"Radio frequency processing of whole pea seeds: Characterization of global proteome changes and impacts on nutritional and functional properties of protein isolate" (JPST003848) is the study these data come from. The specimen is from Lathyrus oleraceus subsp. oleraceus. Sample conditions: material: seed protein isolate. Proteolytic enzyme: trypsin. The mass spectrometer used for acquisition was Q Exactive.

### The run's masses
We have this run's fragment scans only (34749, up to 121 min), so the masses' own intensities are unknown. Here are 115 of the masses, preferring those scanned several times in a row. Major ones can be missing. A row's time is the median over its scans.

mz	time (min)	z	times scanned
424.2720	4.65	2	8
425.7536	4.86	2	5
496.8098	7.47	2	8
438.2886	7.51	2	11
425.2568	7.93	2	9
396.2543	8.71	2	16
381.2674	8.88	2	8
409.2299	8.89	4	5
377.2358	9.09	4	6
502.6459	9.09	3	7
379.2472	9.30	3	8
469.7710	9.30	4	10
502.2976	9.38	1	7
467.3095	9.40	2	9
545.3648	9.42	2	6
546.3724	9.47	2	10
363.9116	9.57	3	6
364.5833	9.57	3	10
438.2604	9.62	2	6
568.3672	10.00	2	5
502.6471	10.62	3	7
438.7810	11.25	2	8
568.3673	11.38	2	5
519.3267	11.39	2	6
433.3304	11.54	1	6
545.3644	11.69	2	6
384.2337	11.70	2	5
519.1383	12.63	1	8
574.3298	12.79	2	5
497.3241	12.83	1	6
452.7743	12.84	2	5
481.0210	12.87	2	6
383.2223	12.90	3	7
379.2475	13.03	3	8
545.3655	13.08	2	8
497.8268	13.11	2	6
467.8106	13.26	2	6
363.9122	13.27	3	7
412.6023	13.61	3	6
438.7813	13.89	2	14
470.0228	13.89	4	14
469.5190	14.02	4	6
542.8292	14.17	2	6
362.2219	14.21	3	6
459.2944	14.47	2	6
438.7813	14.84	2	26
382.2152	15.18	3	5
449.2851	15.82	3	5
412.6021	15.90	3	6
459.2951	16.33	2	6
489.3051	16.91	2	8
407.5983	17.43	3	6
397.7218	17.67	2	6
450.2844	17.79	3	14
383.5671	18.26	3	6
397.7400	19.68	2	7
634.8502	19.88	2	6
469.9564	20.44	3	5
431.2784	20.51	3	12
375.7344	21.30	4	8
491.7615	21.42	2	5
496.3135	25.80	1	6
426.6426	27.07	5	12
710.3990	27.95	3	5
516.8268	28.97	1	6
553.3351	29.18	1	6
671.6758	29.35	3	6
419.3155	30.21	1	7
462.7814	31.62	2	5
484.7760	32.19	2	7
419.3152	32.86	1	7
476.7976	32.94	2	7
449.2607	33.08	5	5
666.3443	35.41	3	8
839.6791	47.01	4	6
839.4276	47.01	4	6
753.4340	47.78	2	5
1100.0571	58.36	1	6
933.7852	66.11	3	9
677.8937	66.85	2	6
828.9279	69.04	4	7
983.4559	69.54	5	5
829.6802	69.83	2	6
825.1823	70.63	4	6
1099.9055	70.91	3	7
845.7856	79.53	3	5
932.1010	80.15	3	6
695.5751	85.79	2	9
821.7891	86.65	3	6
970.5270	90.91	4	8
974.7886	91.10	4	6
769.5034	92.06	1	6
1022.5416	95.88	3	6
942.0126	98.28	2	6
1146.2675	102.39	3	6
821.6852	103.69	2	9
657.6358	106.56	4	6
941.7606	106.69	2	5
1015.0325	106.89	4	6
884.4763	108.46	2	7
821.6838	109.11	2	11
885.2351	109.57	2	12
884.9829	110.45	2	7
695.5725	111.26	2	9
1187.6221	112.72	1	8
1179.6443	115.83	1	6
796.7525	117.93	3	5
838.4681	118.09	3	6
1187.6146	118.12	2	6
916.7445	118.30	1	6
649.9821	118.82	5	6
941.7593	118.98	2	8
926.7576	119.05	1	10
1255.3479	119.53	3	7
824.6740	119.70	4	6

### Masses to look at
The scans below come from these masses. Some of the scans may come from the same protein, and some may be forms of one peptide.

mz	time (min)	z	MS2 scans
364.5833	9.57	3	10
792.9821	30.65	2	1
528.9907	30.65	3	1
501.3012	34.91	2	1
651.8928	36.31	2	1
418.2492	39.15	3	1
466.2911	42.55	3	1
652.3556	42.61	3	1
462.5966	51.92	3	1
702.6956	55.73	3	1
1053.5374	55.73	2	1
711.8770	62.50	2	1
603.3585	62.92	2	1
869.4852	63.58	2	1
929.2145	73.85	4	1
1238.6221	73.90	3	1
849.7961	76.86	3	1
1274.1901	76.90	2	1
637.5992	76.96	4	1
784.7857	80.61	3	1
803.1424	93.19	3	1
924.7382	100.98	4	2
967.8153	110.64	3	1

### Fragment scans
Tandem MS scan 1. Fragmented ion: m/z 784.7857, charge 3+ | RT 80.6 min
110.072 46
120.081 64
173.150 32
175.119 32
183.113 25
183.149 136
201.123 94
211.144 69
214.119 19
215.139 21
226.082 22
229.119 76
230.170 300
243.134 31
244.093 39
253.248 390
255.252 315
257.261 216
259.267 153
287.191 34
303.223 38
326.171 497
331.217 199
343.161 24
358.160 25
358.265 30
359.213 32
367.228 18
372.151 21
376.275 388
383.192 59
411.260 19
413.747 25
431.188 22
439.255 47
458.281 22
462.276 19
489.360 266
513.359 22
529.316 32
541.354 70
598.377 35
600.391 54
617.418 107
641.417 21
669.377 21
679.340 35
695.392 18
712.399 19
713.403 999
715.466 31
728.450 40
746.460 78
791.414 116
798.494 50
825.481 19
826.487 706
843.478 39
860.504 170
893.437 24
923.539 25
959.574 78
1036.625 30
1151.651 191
Candidate: (+229.16)-TPIGDLPIDLEVNEQLK(+229.16)
Estimated probability: 99%
From: Protein MEMO1 (KIW84_060767, A0A9D5A4B0)
Identified fragments: y1 +K(+229.16) (376.275), y2 +L (489.360), y3 +Q (617.418), y4 +E (746.460), y5 +N (860.504), y6 +V (959.574), b1 +(+229.16)-T (331.217), b3 +PI (541.354), b4 +G (598.377), b5 +D (713.403), b6 +L (826.487), b7 +P (923.539), b8 +I (1036.625), b9 +D (1151.651), y1-H2O (358.265), y3-NH3 (600.391), y4-H2O (728.450), y5-NH3 (843.478), b5-H2O (695.392), a1 (303.223), a3 (513.359), a6 (798.494), internal PI-CO (183.149), internal DL-CO (201.123), internal PI (211.144), internal VN (214.119), internal LE-CO (215.139), internal NE-H2O (226.082), internal DL (229.119), internal LE (243.134), internal NE (244.093), internal DLP (326.171), internal EVN (343.161), internal DLE (358.160), internal NEQ (372.151), internal PIGD (383.192), internal DLPI (439.255), intact tag (230.170)

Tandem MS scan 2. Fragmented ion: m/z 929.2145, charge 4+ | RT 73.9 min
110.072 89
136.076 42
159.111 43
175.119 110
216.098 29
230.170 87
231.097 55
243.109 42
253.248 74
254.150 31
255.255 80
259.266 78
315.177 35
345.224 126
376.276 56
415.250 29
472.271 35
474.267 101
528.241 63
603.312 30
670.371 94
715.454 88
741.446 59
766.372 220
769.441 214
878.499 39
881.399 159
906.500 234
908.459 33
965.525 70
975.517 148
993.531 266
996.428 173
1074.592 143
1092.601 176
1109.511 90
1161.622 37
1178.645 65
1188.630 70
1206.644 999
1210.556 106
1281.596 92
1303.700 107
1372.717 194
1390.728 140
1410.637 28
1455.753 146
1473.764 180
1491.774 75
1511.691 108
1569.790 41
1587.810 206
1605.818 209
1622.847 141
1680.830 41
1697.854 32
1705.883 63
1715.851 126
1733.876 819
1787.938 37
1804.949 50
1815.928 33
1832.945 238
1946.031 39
Candidate: (+229.16)-ANGPTVHSVNPSTNQVIASVTEATLDDYEEGLR
Estimated probability: 99%
From: Aldehyde dehydrogenase family 7 member A1 (P25795)
Identified fragments: y1 +R (175.119), y3 +GL (345.224), y4 +E (474.267), y5 +E (603.312), y6 +Y (766.372), y7 +D (881.399), y8 +D (996.428), y9 +L (1109.511), y10 +T (1210.556), y11 +A (1281.596), y12 +E (1410.637), y13 +T (1511.691), b2 +(+229.16)-AN (415.250), b3 +G (472.271), b5 +PT (670.371), b6 +V (769.441), b7 +H (906.500), b8 +S (993.531), b9 +V (1092.601), b10 +N (1206.644), b11 +P (1303.700), b12 +S (1390.728), b13 +T (1491.774), b14 +N (1605.818), b15 +Q (1733.876), b16 +V (1832.945), b17 +I (1946.031), b8-H2O (975.517), b9-H2O (1074.592), b10-H2O (1188.630), b12-H2O (1372.717), b13-H2O (1473.764), b14-H2O (1587.810), b16-NH3 (1815.928), b16-NH3++ (908.459), a6 (741.446), a7 (878.499), a10 (1178.645), a15 (1705.883), a16 (1804.949), internal TN (216.098), internal TE (231.097), internal NQ (243.109), internal PSTNQ (528.241), immonium H (110.072), immonium Y (136.076), intact tag (230.170)

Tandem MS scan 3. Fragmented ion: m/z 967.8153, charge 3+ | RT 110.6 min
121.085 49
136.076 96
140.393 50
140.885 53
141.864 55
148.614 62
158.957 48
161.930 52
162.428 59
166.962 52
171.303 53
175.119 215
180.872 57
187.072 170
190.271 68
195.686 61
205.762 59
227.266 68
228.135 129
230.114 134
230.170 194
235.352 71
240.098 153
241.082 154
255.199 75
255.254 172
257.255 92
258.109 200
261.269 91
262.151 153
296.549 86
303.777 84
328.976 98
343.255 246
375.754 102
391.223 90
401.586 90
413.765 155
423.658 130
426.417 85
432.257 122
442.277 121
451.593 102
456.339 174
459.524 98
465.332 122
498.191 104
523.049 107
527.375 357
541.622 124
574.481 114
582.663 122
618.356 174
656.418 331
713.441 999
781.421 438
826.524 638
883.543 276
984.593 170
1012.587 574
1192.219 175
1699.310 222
Candidate: [+229.1629]-ILAEGIGEVQEIIDM[+15.9949]C[+45.9877]DYSVGLSR
Estimated probability: 90%
From: Aldehyde dehydrogenase family 7 member A1 (P25795)
Identified fragments: y1 +R (175.119), y2 +S (262.151), y4 +GL (432.257), y6 +SV (618.356), y7 +Y (781.421), b1 +[+229.1629]-I (343.255), b2 +L (456.339), b3 +A (527.375), b4 +E (656.418), b5 +G (713.441), b6 +I (826.524), b7 +G (883.543), b8 +E (1012.587), a8 (984.593), internal EG (187.072), internal VQ (228.135), internal QE-CO (230.114), internal QE-H2O (240.098), internal QE (258.109), immonium Y (136.076), intact tag (230.170)

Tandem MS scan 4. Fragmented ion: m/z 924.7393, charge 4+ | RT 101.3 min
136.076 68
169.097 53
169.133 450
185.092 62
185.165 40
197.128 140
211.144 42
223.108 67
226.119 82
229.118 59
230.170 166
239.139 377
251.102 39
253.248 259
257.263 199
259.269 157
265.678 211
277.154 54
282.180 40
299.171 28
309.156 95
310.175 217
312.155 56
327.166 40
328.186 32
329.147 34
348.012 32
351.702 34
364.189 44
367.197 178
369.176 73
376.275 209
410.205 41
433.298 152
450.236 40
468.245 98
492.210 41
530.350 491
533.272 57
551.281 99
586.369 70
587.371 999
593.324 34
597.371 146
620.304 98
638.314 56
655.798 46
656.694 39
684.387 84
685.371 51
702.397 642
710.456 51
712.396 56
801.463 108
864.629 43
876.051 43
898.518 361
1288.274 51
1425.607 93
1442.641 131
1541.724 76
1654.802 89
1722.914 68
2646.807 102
Candidate: unidentified

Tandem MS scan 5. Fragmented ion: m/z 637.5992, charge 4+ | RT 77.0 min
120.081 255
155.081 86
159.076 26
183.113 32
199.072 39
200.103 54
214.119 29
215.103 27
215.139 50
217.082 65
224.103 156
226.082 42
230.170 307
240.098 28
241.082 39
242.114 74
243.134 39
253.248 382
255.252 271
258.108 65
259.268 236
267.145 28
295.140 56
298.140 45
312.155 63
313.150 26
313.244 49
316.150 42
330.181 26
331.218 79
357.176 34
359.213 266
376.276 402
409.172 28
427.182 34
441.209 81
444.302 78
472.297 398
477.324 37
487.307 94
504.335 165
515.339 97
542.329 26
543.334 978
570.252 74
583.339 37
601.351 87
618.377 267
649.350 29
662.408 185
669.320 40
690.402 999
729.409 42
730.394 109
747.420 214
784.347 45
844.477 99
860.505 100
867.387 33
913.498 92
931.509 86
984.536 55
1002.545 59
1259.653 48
Candidate: (+229.16)-ELAFPGSAQEVDTILENQK(+229.16)
Estimated probability: 75%
Identified fragments: y1 +K(+229.16) (376.276), y2 +Q (504.335), y3 +N (618.377), y4 +E (747.420), y5 +L (860.505), b1 +(+229.16)-E (359.213), b2 +L (472.297), b3 +A (543.334), b4 +F (690.402), b6 +PG (844.477), b7 +S (931.509), b8 +A (1002.545), b10 +QE (1259.653), y3-NH3 (601.351), y4-H2O (729.409), y4-NH3 (730.394), b7-H2O (913.498), b8-H2O (984.536), a1 (331.218), a2 (444.302), a3 (515.339), a4 (662.408), internal PG (155.081), internal SA (159.076), internal DT-H2O (199.072), internal AQ (200.103), internal VD (215.103), internal TI (215.139), internal DT (217.082), internal PGS-H2O (224.103), internal QE-H2O (240.098), internal PGS (242.114), internal LE (243.134), internal QE (258.108), internal VDT-H2O (298.140), internal PGSA (313.150), internal VDT (316.150), internal QEV (357.176), internal PGSAQ (441.209), internal PGSAQE (570.252), immonium F (120.081), intact tag (230.170)

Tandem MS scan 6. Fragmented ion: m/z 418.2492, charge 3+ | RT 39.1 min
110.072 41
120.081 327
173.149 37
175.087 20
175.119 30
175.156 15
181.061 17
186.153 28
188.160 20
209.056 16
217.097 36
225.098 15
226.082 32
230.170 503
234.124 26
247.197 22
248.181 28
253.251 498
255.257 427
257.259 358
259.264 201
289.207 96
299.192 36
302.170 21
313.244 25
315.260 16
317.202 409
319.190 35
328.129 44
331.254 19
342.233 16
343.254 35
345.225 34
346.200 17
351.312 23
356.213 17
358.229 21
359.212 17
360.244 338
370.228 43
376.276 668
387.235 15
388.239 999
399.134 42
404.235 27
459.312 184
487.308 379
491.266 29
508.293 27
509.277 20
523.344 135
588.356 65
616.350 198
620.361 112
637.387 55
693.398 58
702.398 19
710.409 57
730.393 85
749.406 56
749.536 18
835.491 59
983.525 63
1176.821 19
Candidate: (+229.16)-SAVENFK(+229.16)
Estimated probability: 99%
From: Aldehyde dehydrogenase family 7 member A1 (P25795)
Identified fragments: y1 +K(+229.16) (376.276), y2 +F (523.344), y3 +N (637.387), b1 +(+229.16)-S (317.202), b2 +A (388.239), b3 +V (487.308), b4 +E (616.350), b5 +N (730.393), y3-NH3 (620.361), y4-NH3 (749.406), b2-H2O (370.228), a1 (289.207), a2 (360.244), a3 (459.312), a4 (588.356), a5 (702.398), immonium F (120.081), intact tag (230.170)

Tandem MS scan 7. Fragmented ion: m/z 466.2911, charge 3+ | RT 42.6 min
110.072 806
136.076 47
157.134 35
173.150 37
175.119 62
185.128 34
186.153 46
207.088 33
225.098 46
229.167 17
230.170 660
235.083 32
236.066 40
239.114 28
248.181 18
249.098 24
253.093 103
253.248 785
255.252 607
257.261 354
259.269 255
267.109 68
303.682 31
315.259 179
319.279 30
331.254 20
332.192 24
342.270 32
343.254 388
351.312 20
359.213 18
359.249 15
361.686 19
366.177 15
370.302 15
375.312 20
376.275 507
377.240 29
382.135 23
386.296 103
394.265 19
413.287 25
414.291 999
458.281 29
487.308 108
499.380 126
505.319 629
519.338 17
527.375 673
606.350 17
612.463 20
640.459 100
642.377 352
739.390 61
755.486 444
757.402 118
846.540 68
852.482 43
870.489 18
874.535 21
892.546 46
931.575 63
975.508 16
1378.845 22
Candidate: (+229.16)-IAIIDHEK(+229.16)
Estimated probability: 99%
From: glucose-6-phosphate 1-epimerase (KIW84_014049, A0A9D5GYM1)
Identified fragments: y1 +K(+229.16) (376.275), y2 +E (505.319), y3 +H (642.377), y4 +D (757.402), y5 +I (870.489), b1 +(+229.16)-I (343.254), b2 +A (414.291), b3 +I (527.375), b4 +I (640.459), b5 +D (755.486), b6 +H (892.546), y1-NH3 (359.249), y2-H2O (487.308), y4-H2O (739.390), y5-H2O (852.482), b6-H2O (874.535), a1 (315.259), a2 (386.296), a3 (499.380), a4 (612.463), internal AI-CO (157.134), internal AI (185.128), internal DH-CO (225.098), internal HE-CO (239.114), internal HE-H2O (249.098), internal DH (253.093), internal HE (267.109), internal IDH (366.177), internal DHE (382.135), immonium H (110.072), intact tag (230.170)

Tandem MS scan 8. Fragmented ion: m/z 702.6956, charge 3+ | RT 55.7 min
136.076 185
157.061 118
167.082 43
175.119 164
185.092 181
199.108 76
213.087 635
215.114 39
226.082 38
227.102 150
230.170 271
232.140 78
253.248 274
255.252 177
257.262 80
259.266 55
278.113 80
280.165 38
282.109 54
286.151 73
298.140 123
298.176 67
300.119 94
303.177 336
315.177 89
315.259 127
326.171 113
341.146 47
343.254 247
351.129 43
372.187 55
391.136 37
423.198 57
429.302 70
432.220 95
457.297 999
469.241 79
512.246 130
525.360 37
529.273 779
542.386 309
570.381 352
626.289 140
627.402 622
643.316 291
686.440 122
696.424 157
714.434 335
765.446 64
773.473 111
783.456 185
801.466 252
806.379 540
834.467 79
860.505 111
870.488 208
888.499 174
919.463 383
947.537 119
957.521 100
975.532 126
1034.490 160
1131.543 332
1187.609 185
Candidate: (+229.16)-LNIGSSSSPDIYNPEAGR
Estimated probability: 75%
Identified fragments: y1 +R (175.119), y2 +G (232.140), y3 +A (303.177), y4 +E (432.220), y5 +P (529.273), y6 +N (643.316), y7 +Y (806.379), y8 +I (919.463), y9 +D (1034.490), y10 +P (1131.543), b1 +(+229.16)-L (343.254), b2 +N (457.297), b3 +I (570.381), b4 +G (627.402), b5 +S (714.434), b6 +S (801.466), b7 +S (888.499), b8 +S (975.532), b10 +PD (1187.609), y2-NH3 (215.114), y3-NH3 (286.151), y5-NH3 (512.246), y6-NH3 (626.289), b5-H2O (696.424), b6-H2O (783.456), b7-H2O (870.488), b8-H2O (957.521), a1 (315.259), a2 (429.302), a3 (542.386), a5 (686.440), a6 (773.473), a7 (860.505), a8 (947.537), internal SP-H2O (167.082), internal SP (185.092), internal PE-CO (199.108), internal PD (213.087), internal PE (227.102), internal YN (278.113), internal SPD-H2O (282.109), internal PEA (298.140), internal SPD (300.119), internal PDI (326.171), internal NPE (341.146), internal NIGS (372.187), immonium Y (136.076), intact tag (230.170)

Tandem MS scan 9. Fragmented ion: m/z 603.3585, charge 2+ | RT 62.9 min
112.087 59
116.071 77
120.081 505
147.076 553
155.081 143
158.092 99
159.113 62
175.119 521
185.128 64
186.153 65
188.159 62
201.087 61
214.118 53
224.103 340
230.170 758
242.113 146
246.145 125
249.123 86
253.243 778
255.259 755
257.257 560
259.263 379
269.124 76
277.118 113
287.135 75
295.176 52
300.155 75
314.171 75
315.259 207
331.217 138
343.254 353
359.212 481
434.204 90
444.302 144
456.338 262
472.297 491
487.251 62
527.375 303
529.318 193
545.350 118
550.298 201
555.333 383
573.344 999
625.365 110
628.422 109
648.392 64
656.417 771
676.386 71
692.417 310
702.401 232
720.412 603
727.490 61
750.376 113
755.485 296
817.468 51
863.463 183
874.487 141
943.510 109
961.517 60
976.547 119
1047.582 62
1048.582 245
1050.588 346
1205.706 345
Candidate: (+229.16)-LIAEVFER
Estimated probability: 99%
From: Aldehyde dehydrogenase family 7 member A1 (P25795)
Identified fragments: y1 +R (175.119), y4 +VFE (550.298), y6 +AE (750.376), y7 +I (863.463), b1 +(+229.16)-L (343.254), b2 +I (456.338), b3 +A (527.375), b4 +E (656.417), b5 +V (755.485), y1-NH3 (158.092), y2-NH3 (287.135), y3-NH3 (434.204), a1 (315.259), a4 (628.422), a5 (727.490), parent (1205.706), internal AEV (300.155), internal IAE (314.171), immonium R-NH3 (112.087), immonium F (120.081), intact tag (230.170)

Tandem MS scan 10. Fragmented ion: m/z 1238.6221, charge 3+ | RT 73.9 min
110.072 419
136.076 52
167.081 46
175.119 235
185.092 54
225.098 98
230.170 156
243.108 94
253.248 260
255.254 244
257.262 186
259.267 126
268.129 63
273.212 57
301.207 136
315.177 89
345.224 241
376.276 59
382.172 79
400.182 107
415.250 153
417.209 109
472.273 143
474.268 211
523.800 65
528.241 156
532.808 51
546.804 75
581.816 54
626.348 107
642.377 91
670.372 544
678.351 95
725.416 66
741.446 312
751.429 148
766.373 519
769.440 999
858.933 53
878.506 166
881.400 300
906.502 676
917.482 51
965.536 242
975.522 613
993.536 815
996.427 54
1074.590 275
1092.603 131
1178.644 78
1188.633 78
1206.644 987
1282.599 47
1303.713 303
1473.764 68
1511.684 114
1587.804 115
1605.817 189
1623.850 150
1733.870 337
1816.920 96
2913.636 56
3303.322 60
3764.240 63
The same neutral mass as scan 2, at another charge and at about the same time. The peaks in common include scan 2's b15, y1, y3, y4, y6, y7, y8 and y13.
Candidate: (+229.16)-ANGPTVHSVNPSTNQVIASVTEATLDDYEEGLR
Estimated probability: 99%
From: Aldehyde dehydrogenase family 7 member A1 (P25795)
Identified fragments: y1 +R (175.119), y3 +GL (345.224), y4 +E (474.268), y6 +YE (766.373), y7 +D (881.400), y8 +D (996.427), y13 (1511.684), b1 +(+229.16)-A (301.207), b2 +N (415.250), b3 +G (472.273), b5 +PT (670.372), b6 +V (769.440), b7 +H (906.502), b8 +S (993.536), b9 +V (1092.603), b9++ (546.804), b10 +N (1206.644), b14 (1605.817), b15 +Q (1733.870), b6-H2O (751.429), b8-H2O (975.522), b9-H2O (1074.590), b10-H2O (1188.633), b13-H2O (1473.764), b14-H2O (1587.804), b15-NH3++ (858.933), a1 (273.212), a5 (642.377), a6 (741.446), a7 (878.506), a8 (965.536), a10 (1178.644), internal PS-H2O (167.081), internal PS (185.092), internal HS (225.098), internal NQ (243.108), internal NPST (400.182), internal PSTNQ (528.241), immonium H (110.072), immonium Y (136.076), intact tag (230.170)

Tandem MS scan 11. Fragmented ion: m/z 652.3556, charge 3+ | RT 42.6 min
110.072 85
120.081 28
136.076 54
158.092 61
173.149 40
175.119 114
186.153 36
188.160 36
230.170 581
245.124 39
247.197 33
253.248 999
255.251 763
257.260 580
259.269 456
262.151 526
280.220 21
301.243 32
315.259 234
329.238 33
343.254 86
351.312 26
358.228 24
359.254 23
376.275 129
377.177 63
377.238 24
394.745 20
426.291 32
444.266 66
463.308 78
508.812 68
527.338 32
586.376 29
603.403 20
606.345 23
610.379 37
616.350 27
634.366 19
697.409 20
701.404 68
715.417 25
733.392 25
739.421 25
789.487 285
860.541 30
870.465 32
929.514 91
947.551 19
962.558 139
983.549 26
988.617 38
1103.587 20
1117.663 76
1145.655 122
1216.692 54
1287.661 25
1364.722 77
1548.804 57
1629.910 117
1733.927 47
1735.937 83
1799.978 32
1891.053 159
Candidate: (+229.16)-IM(+15.99)TSTVDIK(+229.16)DDSR
Estimated probability: 99%
From: DNA/RNA-binding protein Alba-like domain-containing protein (KIW84_077050, A0A9D5A237)
Identified fragments: y1 +R (175.119), y2 +S (262.151), y3 +D (377.177), y10 (1364.722), y11++ +T (733.392), b1 +(+229.16)-I (343.254), y1-NH3 (158.092), y2-NH3 (245.124), y12-CH4SO (1548.804), b2-CH4SO (426.291), b3-CH4SO (527.338), b5-CH4SO (715.417), b7-CH4SO (929.514), b11-CH4SO (1629.910), a1 (315.259), intact tag (230.170)

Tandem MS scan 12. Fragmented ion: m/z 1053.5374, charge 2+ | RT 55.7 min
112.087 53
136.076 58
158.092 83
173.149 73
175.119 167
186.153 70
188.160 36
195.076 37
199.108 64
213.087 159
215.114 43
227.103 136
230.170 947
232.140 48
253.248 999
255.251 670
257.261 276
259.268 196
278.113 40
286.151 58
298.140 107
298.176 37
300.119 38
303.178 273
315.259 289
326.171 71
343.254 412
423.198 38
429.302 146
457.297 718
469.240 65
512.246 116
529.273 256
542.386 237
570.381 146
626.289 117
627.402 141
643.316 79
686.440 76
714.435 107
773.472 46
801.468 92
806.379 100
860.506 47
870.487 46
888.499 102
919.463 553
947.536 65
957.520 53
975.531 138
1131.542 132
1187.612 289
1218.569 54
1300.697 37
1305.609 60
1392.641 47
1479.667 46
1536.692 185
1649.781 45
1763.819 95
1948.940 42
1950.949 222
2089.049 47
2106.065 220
Candidate: (+229.16)-LNIGSSSSPDIYNPEAGR
Estimated probability: 75%
Identified fragments: y1 +R (175.119), y2 +G (232.140), y3 +A (303.178), y5 +PE (529.273), y6 +N (643.316), y7 +Y (806.379), y8 +I (919.463), y10 +PD (1131.542), y11 +S (1218.569), y12 +S (1305.609), y13 +S (1392.641), y14 +S (1479.667), y15 +G (1536.692), y16 +I (1649.781), y17 +N (1763.819), b1 +(+229.16)-L (343.254), b2 +N (457.297), b3 +I (570.381), b4 +G (627.402), b5 +S (714.435), b6 +S (801.468), b7 +S (888.499), b8 +S (975.531), b10 +PD (1187.612), b11 +I (1300.697), y1-NH3 (158.092), y2-NH3 (215.114), y3-NH3 (286.151), y5-NH3 (512.246), y6-NH3 (626.289), b7-H2O (870.487), b8-H2O (957.520), a1 (315.259), a2 (429.302), a3 (542.386), a5 (686.440), a6 (773.472), a7 (860.506), a8 (947.536), parent (2106.065), internal PE-CO (199.108), internal PD (213.087), internal PE (227.103), internal YN (278.113), internal PEA (298.140), internal SPD (300.119), internal PDI (326.171), immonium R-NH3 (112.087), immonium Y (136.076), intact tag (230.170)

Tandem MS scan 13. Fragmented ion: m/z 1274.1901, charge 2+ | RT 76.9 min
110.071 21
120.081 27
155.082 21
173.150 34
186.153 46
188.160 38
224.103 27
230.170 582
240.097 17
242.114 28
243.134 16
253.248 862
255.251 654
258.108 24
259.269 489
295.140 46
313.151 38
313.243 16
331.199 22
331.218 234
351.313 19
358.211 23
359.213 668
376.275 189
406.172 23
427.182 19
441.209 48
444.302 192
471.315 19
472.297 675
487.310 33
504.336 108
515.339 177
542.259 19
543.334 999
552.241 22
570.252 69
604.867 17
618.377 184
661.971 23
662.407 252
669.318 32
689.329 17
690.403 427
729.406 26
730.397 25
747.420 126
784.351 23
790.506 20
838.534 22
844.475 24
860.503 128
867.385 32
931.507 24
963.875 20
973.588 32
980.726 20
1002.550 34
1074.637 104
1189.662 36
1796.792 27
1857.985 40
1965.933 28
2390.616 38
Candidate: (+229.16)-ELAFPGSAQEVDTILENQK(+229.16)
Estimated probability: 75%
Identified fragments: y1 +K(+229.16) (376.275), y2 +Q (504.336), y3 +N (618.377), y4 +E (747.420), y5 +L (860.503), y6 +I (973.588), y7 +T (1074.637), y8 +D (1189.662), y15 (1857.985), b1 +(+229.16)-E (359.213), b2 +L (472.297), b3 +A (543.334), b4 +F (690.403), b6 +PG (844.475), b7 +S (931.507), b8 +A (1002.550), y2-NH3 (487.310), y4-H2O (729.406), y4-NH3 (730.397), a1 (331.218), a2 (444.302), a3 (515.339), a4 (662.407), internal PG (155.082), internal PGS-H2O (224.103), internal QE-H2O (240.097), internal PGS (242.114), internal LE (243.134), internal QE (258.108), internal PGSA (313.151), internal PGSAQ (441.209), internal PGSAQE (570.252), immonium F (120.081), intact tag (230.170)

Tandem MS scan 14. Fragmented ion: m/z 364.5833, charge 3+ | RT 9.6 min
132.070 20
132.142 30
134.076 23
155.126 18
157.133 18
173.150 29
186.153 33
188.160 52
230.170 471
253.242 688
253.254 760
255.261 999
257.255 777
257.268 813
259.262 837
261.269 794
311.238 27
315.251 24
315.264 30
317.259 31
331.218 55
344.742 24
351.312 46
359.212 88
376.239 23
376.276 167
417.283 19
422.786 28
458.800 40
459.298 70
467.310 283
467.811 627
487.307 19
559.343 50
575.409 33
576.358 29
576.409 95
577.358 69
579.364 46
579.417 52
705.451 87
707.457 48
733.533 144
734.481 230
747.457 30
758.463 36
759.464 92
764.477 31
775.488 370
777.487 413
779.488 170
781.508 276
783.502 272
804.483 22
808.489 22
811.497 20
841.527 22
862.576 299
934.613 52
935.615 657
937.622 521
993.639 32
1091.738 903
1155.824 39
Candidate: no peptide assigned

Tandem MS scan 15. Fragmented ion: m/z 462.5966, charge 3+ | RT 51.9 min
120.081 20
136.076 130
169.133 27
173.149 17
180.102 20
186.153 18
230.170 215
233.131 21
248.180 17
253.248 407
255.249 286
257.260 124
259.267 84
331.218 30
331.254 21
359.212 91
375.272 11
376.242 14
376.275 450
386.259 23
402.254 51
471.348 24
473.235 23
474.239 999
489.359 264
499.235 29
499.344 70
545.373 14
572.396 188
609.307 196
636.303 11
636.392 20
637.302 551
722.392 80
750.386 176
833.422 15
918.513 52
Candidate: (+229.16)-EDYLM(+15.99)IK(+229.16)
Estimated probability: 98%
From: 60S ribosomal protein L3 (KIW84_065169, A0A9D4WFY5)
Identified fragments: y1 +K(+229.16) (376.275), y2 +I (489.359), y3 +M(+15.99) (636.392), b1 +(+229.16)-E (359.212), b2 +D (474.239), b3 +Y (637.302), b4 +L (750.386), y2-H2O (471.348), y3-CH4SO (572.396), b5-CH4SO (833.422), a1 (331.218), a3 (609.307), a4 (722.392), immonium Y (136.076), intact tag (230.170)

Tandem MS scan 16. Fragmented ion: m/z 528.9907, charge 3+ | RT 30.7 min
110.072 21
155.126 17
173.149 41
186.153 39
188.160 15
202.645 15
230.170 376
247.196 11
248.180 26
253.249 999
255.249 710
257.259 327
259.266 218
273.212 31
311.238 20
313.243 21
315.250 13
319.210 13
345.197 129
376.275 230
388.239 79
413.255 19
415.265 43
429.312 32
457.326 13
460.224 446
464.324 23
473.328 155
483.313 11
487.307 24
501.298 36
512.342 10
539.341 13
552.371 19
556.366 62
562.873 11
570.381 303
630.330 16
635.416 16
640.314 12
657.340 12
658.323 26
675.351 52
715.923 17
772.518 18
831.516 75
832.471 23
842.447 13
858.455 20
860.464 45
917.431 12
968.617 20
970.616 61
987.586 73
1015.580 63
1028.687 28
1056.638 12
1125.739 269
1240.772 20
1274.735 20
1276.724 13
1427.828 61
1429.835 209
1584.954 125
Candidate: (+229.16)-DDPTK(+229.16)PPK(+229.16)
Estimated probability: 99%
From: 60S ribosomal protein L3 (KIW84_065169, A0A9D4WFY5)
Identified fragments: y1 +K(+229.16) (376.275), y2 +P (473.328), y3 +P (570.381), y4++ +K(+229.16) (464.324), y5 +T (1028.687), y6 +P (1125.739), y7 +D (1240.772), b1 +(+229.16)-D (345.197), b2 +D (460.224), b4 +PT (658.323), b5 +K(+229.16) (1015.580), y3-H2O (552.371), b4-H2O (640.314), a4 (630.330), a5 (987.586), parent (1584.954), internal PTK(+229.16) (556.366), intact tag (230.170)

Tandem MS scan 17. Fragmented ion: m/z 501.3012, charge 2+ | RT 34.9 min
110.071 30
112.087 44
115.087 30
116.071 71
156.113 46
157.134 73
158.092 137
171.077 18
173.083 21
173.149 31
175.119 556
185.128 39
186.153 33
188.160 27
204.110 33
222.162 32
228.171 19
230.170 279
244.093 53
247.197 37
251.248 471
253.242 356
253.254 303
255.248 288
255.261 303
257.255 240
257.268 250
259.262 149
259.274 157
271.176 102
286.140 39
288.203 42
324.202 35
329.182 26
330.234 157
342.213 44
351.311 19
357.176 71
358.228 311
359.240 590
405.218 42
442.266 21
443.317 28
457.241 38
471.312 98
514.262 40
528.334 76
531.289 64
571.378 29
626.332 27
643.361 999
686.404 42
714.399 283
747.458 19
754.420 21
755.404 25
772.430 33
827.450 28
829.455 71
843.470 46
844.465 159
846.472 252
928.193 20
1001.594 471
Candidate: (+229.16)-QIGDALR
Estimated probability: 99%
From: Aldehyde dehydrogenase family 7 member A1 (P25795)
Identified fragments: y1 +R (175.119), y2 +L (288.203), y3 +A (359.240), y5 +GD (531.289), b1 +(+229.16)-Q (358.228), b2 +I (471.312), b3 +G (528.334), b4 +D (643.361), b5 +A (714.399), y1-NH3 (158.092), y2-NH3 (271.176), y3-NH3 (342.213), y4-NH3 (457.241), y5-NH3 (514.262), b4-NH3 (626.332), a1 (330.234), a2 (443.317), a5 (686.404), parent (1001.594), internal AL-CO (157.134), internal AL (185.128), internal GDA (244.093), internal IGD (286.140), internal IGDA (357.176), immonium R-NH3 (112.087), intact tag (230.170)

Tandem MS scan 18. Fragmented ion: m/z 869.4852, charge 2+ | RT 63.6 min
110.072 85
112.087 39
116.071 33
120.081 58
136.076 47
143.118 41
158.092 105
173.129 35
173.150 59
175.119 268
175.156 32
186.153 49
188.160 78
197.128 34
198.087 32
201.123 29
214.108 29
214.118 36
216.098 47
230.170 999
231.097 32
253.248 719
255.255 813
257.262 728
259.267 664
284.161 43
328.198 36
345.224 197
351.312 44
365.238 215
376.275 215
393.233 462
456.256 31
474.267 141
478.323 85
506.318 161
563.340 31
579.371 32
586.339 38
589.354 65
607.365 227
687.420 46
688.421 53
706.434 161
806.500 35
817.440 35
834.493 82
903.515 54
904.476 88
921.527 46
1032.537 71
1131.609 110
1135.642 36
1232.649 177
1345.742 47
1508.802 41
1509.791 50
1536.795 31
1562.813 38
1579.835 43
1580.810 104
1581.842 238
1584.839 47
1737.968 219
Candidate: (+229.16)-YITVQSLTEEGLR
Estimated probability: 99%
From: Histidinol dehydrogenase, chloroplastic (KIW84_014580, A0A9D5BNL5)
Identified fragments: y1 +R (175.119), y3 +GL (345.224), y4 +E (474.267), y7 +LTE (817.440), y8 +S (904.476), y9 +Q (1032.537), y10 +V (1131.609), y11 +T (1232.649), y12 +I (1345.742), b1 +(+229.16)-Y (393.233), b2 +I (506.318), b3 +T (607.365), b4 +V (706.434), b5 +Q (834.493), b6 +S (921.527), y1-NH3 (158.092), y3-NH3 (328.198), y4-H2O (456.256), b3-H2O (589.354), b4-H2O (688.421), b6-H2O (903.515), a1 (365.238), a2 (478.323), a3 (579.371), a5 (806.500), parent (1737.968), immonium R-NH3 (112.087), immonium Y (136.076), intact tag (230.170)

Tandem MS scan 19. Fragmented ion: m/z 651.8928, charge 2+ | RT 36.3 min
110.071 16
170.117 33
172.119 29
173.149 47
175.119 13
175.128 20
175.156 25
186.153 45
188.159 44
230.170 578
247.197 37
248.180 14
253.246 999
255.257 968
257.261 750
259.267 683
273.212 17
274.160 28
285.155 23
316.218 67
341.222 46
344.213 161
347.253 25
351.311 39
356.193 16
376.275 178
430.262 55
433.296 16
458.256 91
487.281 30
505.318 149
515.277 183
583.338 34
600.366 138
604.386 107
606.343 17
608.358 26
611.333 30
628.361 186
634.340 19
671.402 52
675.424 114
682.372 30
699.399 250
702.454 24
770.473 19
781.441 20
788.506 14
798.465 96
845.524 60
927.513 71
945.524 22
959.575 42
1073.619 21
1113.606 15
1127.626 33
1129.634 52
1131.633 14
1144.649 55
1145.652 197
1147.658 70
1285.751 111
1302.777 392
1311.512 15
Candidate: (+229.16)-NNGLAVEK(+229.16)
Estimated probability: 99%
From: DNA/RNA-binding protein Alba-like domain-containing protein (KIW84_077050, A0A9D5A237)
Identified fragments: y1 +K(+229.16) (376.275), y2 +E (505.318), y3 +V (604.386), y4 +A (675.424), y5 +L (788.506), y6 +G (845.524), y7 +N (959.575), b1 +(+229.16)-N (344.213), b2 +N (458.256), b3 +G (515.277), b4 +L (628.361), b5 +A (699.399), b6 +V (798.465), b7 +E (927.513), b4-NH3 (611.333), b5-NH3 (682.372), b6-NH3 (781.441), a1 (316.218), a2 (430.262), a3 (487.281), a4 (600.366), a5 (671.402), a6 (770.473), parent (1302.777), internal NGL (285.155), internal NGLA (356.193), intact tag (230.170)

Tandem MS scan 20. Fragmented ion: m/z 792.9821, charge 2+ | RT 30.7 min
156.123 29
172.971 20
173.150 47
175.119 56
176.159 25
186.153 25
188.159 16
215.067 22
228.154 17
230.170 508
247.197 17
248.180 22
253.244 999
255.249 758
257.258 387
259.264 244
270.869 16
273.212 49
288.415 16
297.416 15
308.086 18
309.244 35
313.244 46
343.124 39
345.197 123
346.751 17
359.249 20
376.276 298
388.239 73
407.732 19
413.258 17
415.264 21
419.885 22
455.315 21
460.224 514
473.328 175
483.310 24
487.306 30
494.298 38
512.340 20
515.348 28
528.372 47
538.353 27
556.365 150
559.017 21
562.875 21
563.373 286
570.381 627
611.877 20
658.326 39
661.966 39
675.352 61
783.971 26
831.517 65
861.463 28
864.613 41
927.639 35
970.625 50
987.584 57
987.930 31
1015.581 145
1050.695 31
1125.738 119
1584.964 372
The same neutral mass as scan 16, in a different charge state and at about the same time. The peaks in common include scan 16's b1, b2, b4, b5, y1, y2, y3 and y6.
Candidate: (+229.16)-DDPTK(+229.16)PPK(+229.16)
Estimated probability: 99%
From: 60S ribosomal protein L3 (KIW84_065169, A0A9D4WFY5)
Identified fragments: y1 +K(+229.16) (376.276), y2 +P (473.328), y3 +P (570.381), y4 +K(+229.16) (927.639), y6 +PT (1125.738), y6++ (563.373), b1 +(+229.16)-D (345.197), b2 +D (460.224), b4 +PT (658.326), b5 +K(+229.16) (1015.581), y1-NH3 (359.249), y2-H2O (455.315), y7-H2O++ (611.877), a5 (987.584), parent-H2O++ (783.971), parent (1584.964), internal PTK(+229.16)-H2O (538.353), internal PTK(+229.16) (556.365), intact tag (230.170)

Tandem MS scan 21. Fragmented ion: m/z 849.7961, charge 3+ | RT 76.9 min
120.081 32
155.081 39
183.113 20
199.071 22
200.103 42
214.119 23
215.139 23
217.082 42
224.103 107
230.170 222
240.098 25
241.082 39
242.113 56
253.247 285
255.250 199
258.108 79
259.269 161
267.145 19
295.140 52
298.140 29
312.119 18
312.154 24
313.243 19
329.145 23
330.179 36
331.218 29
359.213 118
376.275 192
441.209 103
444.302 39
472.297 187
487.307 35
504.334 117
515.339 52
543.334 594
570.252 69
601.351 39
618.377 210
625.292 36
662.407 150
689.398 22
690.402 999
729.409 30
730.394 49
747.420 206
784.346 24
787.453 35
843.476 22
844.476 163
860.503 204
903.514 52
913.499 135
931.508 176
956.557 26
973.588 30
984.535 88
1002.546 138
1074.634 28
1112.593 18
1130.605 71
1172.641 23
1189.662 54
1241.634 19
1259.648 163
Candidate: (+229.16)-ELAFPGSAQEVDTILENQK(+229.16)
Estimated probability: 75%
Identified fragments: y1 +K(+229.16) (376.275), y2 +Q (504.334), y3 +N (618.377), y4 +E (747.420), y5 +L (860.503), y6 +I (973.588), y7 +T (1074.634), y8 +D (1189.662), b1 +(+229.16)-E (359.213), b2 +L (472.297), b3 +A (543.334), b4 +F (690.402), b5 +P (787.453), b6 +G (844.476), b7 +S (931.508), b8 +A (1002.546), b9 +Q (1130.605), b10 +E (1259.648), y3-NH3 (601.351), y4-H2O (729.409), y4-NH3 (730.394), y5-NH3 (843.476), y6-NH3 (956.557), y8-NH3 (1172.641), b7-H2O (913.499), b8-H2O (984.535), b9-H2O (1112.593), b10-H2O (1241.634), a1 (331.218), a2 (444.302), a3 (515.339), a4 (662.407), a7 (903.514), internal PG (155.081), internal DT-H2O (199.071), internal AQ (200.103), internal TI (215.139), internal DT (217.082), internal PGS-H2O (224.103), internal QE-H2O (240.098), internal PGS (242.113), internal QE (258.108), internal AQE (329.145), internal PGSAQ (441.209), internal PGSAQE (570.252), immonium F (120.081), intact tag (230.170)

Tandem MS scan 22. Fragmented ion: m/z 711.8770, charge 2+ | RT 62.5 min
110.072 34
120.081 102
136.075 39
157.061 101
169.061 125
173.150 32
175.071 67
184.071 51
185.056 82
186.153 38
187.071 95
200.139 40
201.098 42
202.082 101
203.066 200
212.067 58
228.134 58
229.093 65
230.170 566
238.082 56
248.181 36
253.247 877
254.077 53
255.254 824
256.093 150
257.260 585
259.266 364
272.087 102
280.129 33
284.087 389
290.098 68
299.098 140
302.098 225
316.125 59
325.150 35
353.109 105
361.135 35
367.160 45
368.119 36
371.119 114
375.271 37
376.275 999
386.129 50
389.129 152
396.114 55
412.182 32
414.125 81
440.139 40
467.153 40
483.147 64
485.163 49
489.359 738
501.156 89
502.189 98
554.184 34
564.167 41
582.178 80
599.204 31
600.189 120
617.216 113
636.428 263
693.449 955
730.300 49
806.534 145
Candidate: (+42.01)-GSDSNNLGFLK(+229.16)
Estimated probability: 99%
From: Aldehyde dehydrogenase family 7 member A1 (P25795)
Identified fragments: y1 +K(+229.16) (376.275), y2 +L (489.359), y3 +F (636.428), y4 +G (693.449), y5 +L (806.534), b2 +(+42.01)-GS (187.071), b3 +D (302.098), b4 +S (389.129), b6 +NN (617.216), b7 +L (730.300), b2-H2O (169.061), b3-H2O (284.087), b4-H2O (371.119), b5-H2O (485.163), b6-H2O (599.204), b6-NH3 (600.189), a4 (361.135), internal SD-CO (175.071), internal SN-H2O (184.071), internal SD-H2O (185.056), internal NL-CO (200.139), internal NN-CO (201.098), internal SN (202.082), internal SD (203.066), internal NL (228.134), internal NN (229.093), internal SDS-H2O (272.087), internal SDS (290.098), internal SNN (316.125), immonium F (120.081), intact tag (230.170)

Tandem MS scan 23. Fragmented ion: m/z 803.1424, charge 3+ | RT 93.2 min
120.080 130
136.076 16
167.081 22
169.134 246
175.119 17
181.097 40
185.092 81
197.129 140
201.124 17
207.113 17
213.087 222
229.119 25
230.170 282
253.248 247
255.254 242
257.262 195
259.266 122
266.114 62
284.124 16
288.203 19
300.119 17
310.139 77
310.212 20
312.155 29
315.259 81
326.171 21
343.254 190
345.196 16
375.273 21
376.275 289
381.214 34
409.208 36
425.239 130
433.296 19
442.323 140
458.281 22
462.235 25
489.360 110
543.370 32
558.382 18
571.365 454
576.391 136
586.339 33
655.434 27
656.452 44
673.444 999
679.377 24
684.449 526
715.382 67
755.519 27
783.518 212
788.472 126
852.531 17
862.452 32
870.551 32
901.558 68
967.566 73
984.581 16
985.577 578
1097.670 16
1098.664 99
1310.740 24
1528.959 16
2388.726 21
Candidate: (+229.16)-IVELVSDLPDPVLDPSIK(+229.16)
Estimated probability: 99%
From: Histidinol dehydrogenase, chloroplastic (KIW84_014580, A0A9D5BNL5)
Identified fragments: y1 +K(+229.16) (376.275), y2 +I (489.360), y3 +S (576.391), y4 +P (673.444), y5 +D (788.472), y6 +L (901.558), y8 +PV (1097.670), b1 +(+229.16)-I (343.254), b2 +V (442.323), b3 +E (571.365), b4 +L (684.449), b5 +V (783.518), b6 +S (870.551), b7 +D (985.577), b8 +L (1098.664), b10 +PD (1310.740), y3-H2O (558.382), y4-H2O (655.434), b6-H2O (852.531), b7-H2O (967.566), a1 (315.259), a3 (543.370), a4 (656.452), a5 (755.519), internal PS-H2O (167.081), internal PV-CO (169.134), internal PS (185.092), internal PV (197.129), internal SI (201.124), internal PD (213.087), internal VE (229.119), internal DPS (300.119), internal PDP (310.139), internal PVL (310.212), internal DPV (312.155), internal DLP (326.171), internal PDPV (409.208), internal DPVL (425.239), intact tag (230.170)

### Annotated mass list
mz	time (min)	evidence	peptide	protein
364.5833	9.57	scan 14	unknown	-
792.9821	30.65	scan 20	(+229.16)-DDPTK(+229.16)PPK(+229.16)	60S ribosomal protein L3 (A0A9D4WFY5)
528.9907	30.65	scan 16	(+229.16)-DDPTK(+229.16)PPK(+229.16)	60S ribosomal protein L3 (A0A9D4WFY5)
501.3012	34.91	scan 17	(+229.16)-QIGDALR	Aldehyde dehydrogenase family 7 member A1 (P25795)
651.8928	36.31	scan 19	(+229.16)-NNGLAVEK(+229.16)	DNA/RNA-binding protein Alba-like domain-containing protein (A0A9D5A237)
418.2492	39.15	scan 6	(+229.16)-SAVENFK(+229.16)	Aldehyde dehydrogenase family 7 member A1 (P25795)
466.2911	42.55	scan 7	(+229.16)-IAIIDHEK(+229.16)	glucose-6-phosphate 1-epimerase (A0A9D5GYM1)
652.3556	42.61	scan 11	(+229.16)-IM(+15.99)TSTVDIK(+229.16)DDSR	DNA/RNA-binding protein Alba-like domain-containing protein (A0A9D5A237)
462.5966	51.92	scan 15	(+229.16)-EDYLM(+15.99)IK(+229.16)	60S ribosomal protein L3 (A0A9D4WFY5)
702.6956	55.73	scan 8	(+229.16)-LNIGSSSSPDIYNPEAGR (uncertain)	-
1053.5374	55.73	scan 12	(+229.16)-LNIGSSSSPDIYNPEAGR (uncertain)	-
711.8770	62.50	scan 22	(+42.01)-GSDSNNLGFLK(+229.16)	Aldehyde dehydrogenase family 7 member A1 (P25795)
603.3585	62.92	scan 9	(+229.16)-LIAEVFER	Aldehyde dehydrogenase family 7 member A1 (P25795)
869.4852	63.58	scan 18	(+229.16)-YITVQSLTEEGLR	Histidinol dehydrogenase, chloroplastic (A0A9D5BNL5)
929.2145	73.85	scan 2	(+229.16)-ANGPTVHSVNPSTNQVIASVTEATLDDYEEGLR	Aldehyde dehydrogenase family 7 member A1 (P25795)
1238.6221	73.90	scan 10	(+229.16)-ANGPTVHSVNPSTNQVIASVTEATLDDYEEGLR	Aldehyde dehydrogenase family 7 member A1 (P25795)
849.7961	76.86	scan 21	(+229.16)-ELAFPGSAQEVDTILENQK(+229.16) (uncertain)	-
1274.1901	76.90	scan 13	(+229.16)-ELAFPGSAQEVDTILENQK(+229.16) (uncertain)	-
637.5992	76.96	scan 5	(+229.16)-ELAFPGSAQEVDTILENQK(+229.16) (uncertain)	-
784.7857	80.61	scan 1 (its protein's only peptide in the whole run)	(+229.16)-TPIGDLPIDLEVNEQLK(+229.16)	Protein MEMO1 (A0A9D5A4B0) (rests on one peptide)
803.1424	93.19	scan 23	(+229.16)-IVELVSDLPDPVLDPSIK(+229.16)	Histidinol dehydrogenase, chloroplastic (A0A9D5BNL5)
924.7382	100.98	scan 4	unknown	-
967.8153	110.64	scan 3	[+229.1629]-ILAEGIGEVQEIIDM[+15.9949]C[+45.9877]DYSVGLSR	Aldehyde dehydrogenase family 7 member A1 (P25795)

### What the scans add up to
- Scans 2, 3, 6, 9, 10, 17 and 22: 6 peptides of Aldehyde dehydrogenase family 7 member A1 (P25795). These scans cover residues 2-12, 31-63, 86-92, 109-132, 203-210 and 346-352 of its 508 residues.
- Scans 11 and 19: 2 peptides of DNA/RNA-binding protein Alba-like domain-containing protein (KIW84_077050, A0A9D5A237). These scans cover residues 69-76 and 78-90 of its 133 residues.
- Scans 15, 16 and 20: 2 peptides of 60S ribosomal protein L3 (KIW84_065169, A0A9D4WFY5). These scans cover residues 35-42 and 323-329 of its 389 residues.
- Scans 18 and 23: 2 peptides of Histidinol dehydrogenase, chloroplastic (KIW84_014580, A0A9D5BNL5). These scans cover residues 108-125 and 434-446 of its 482 residues.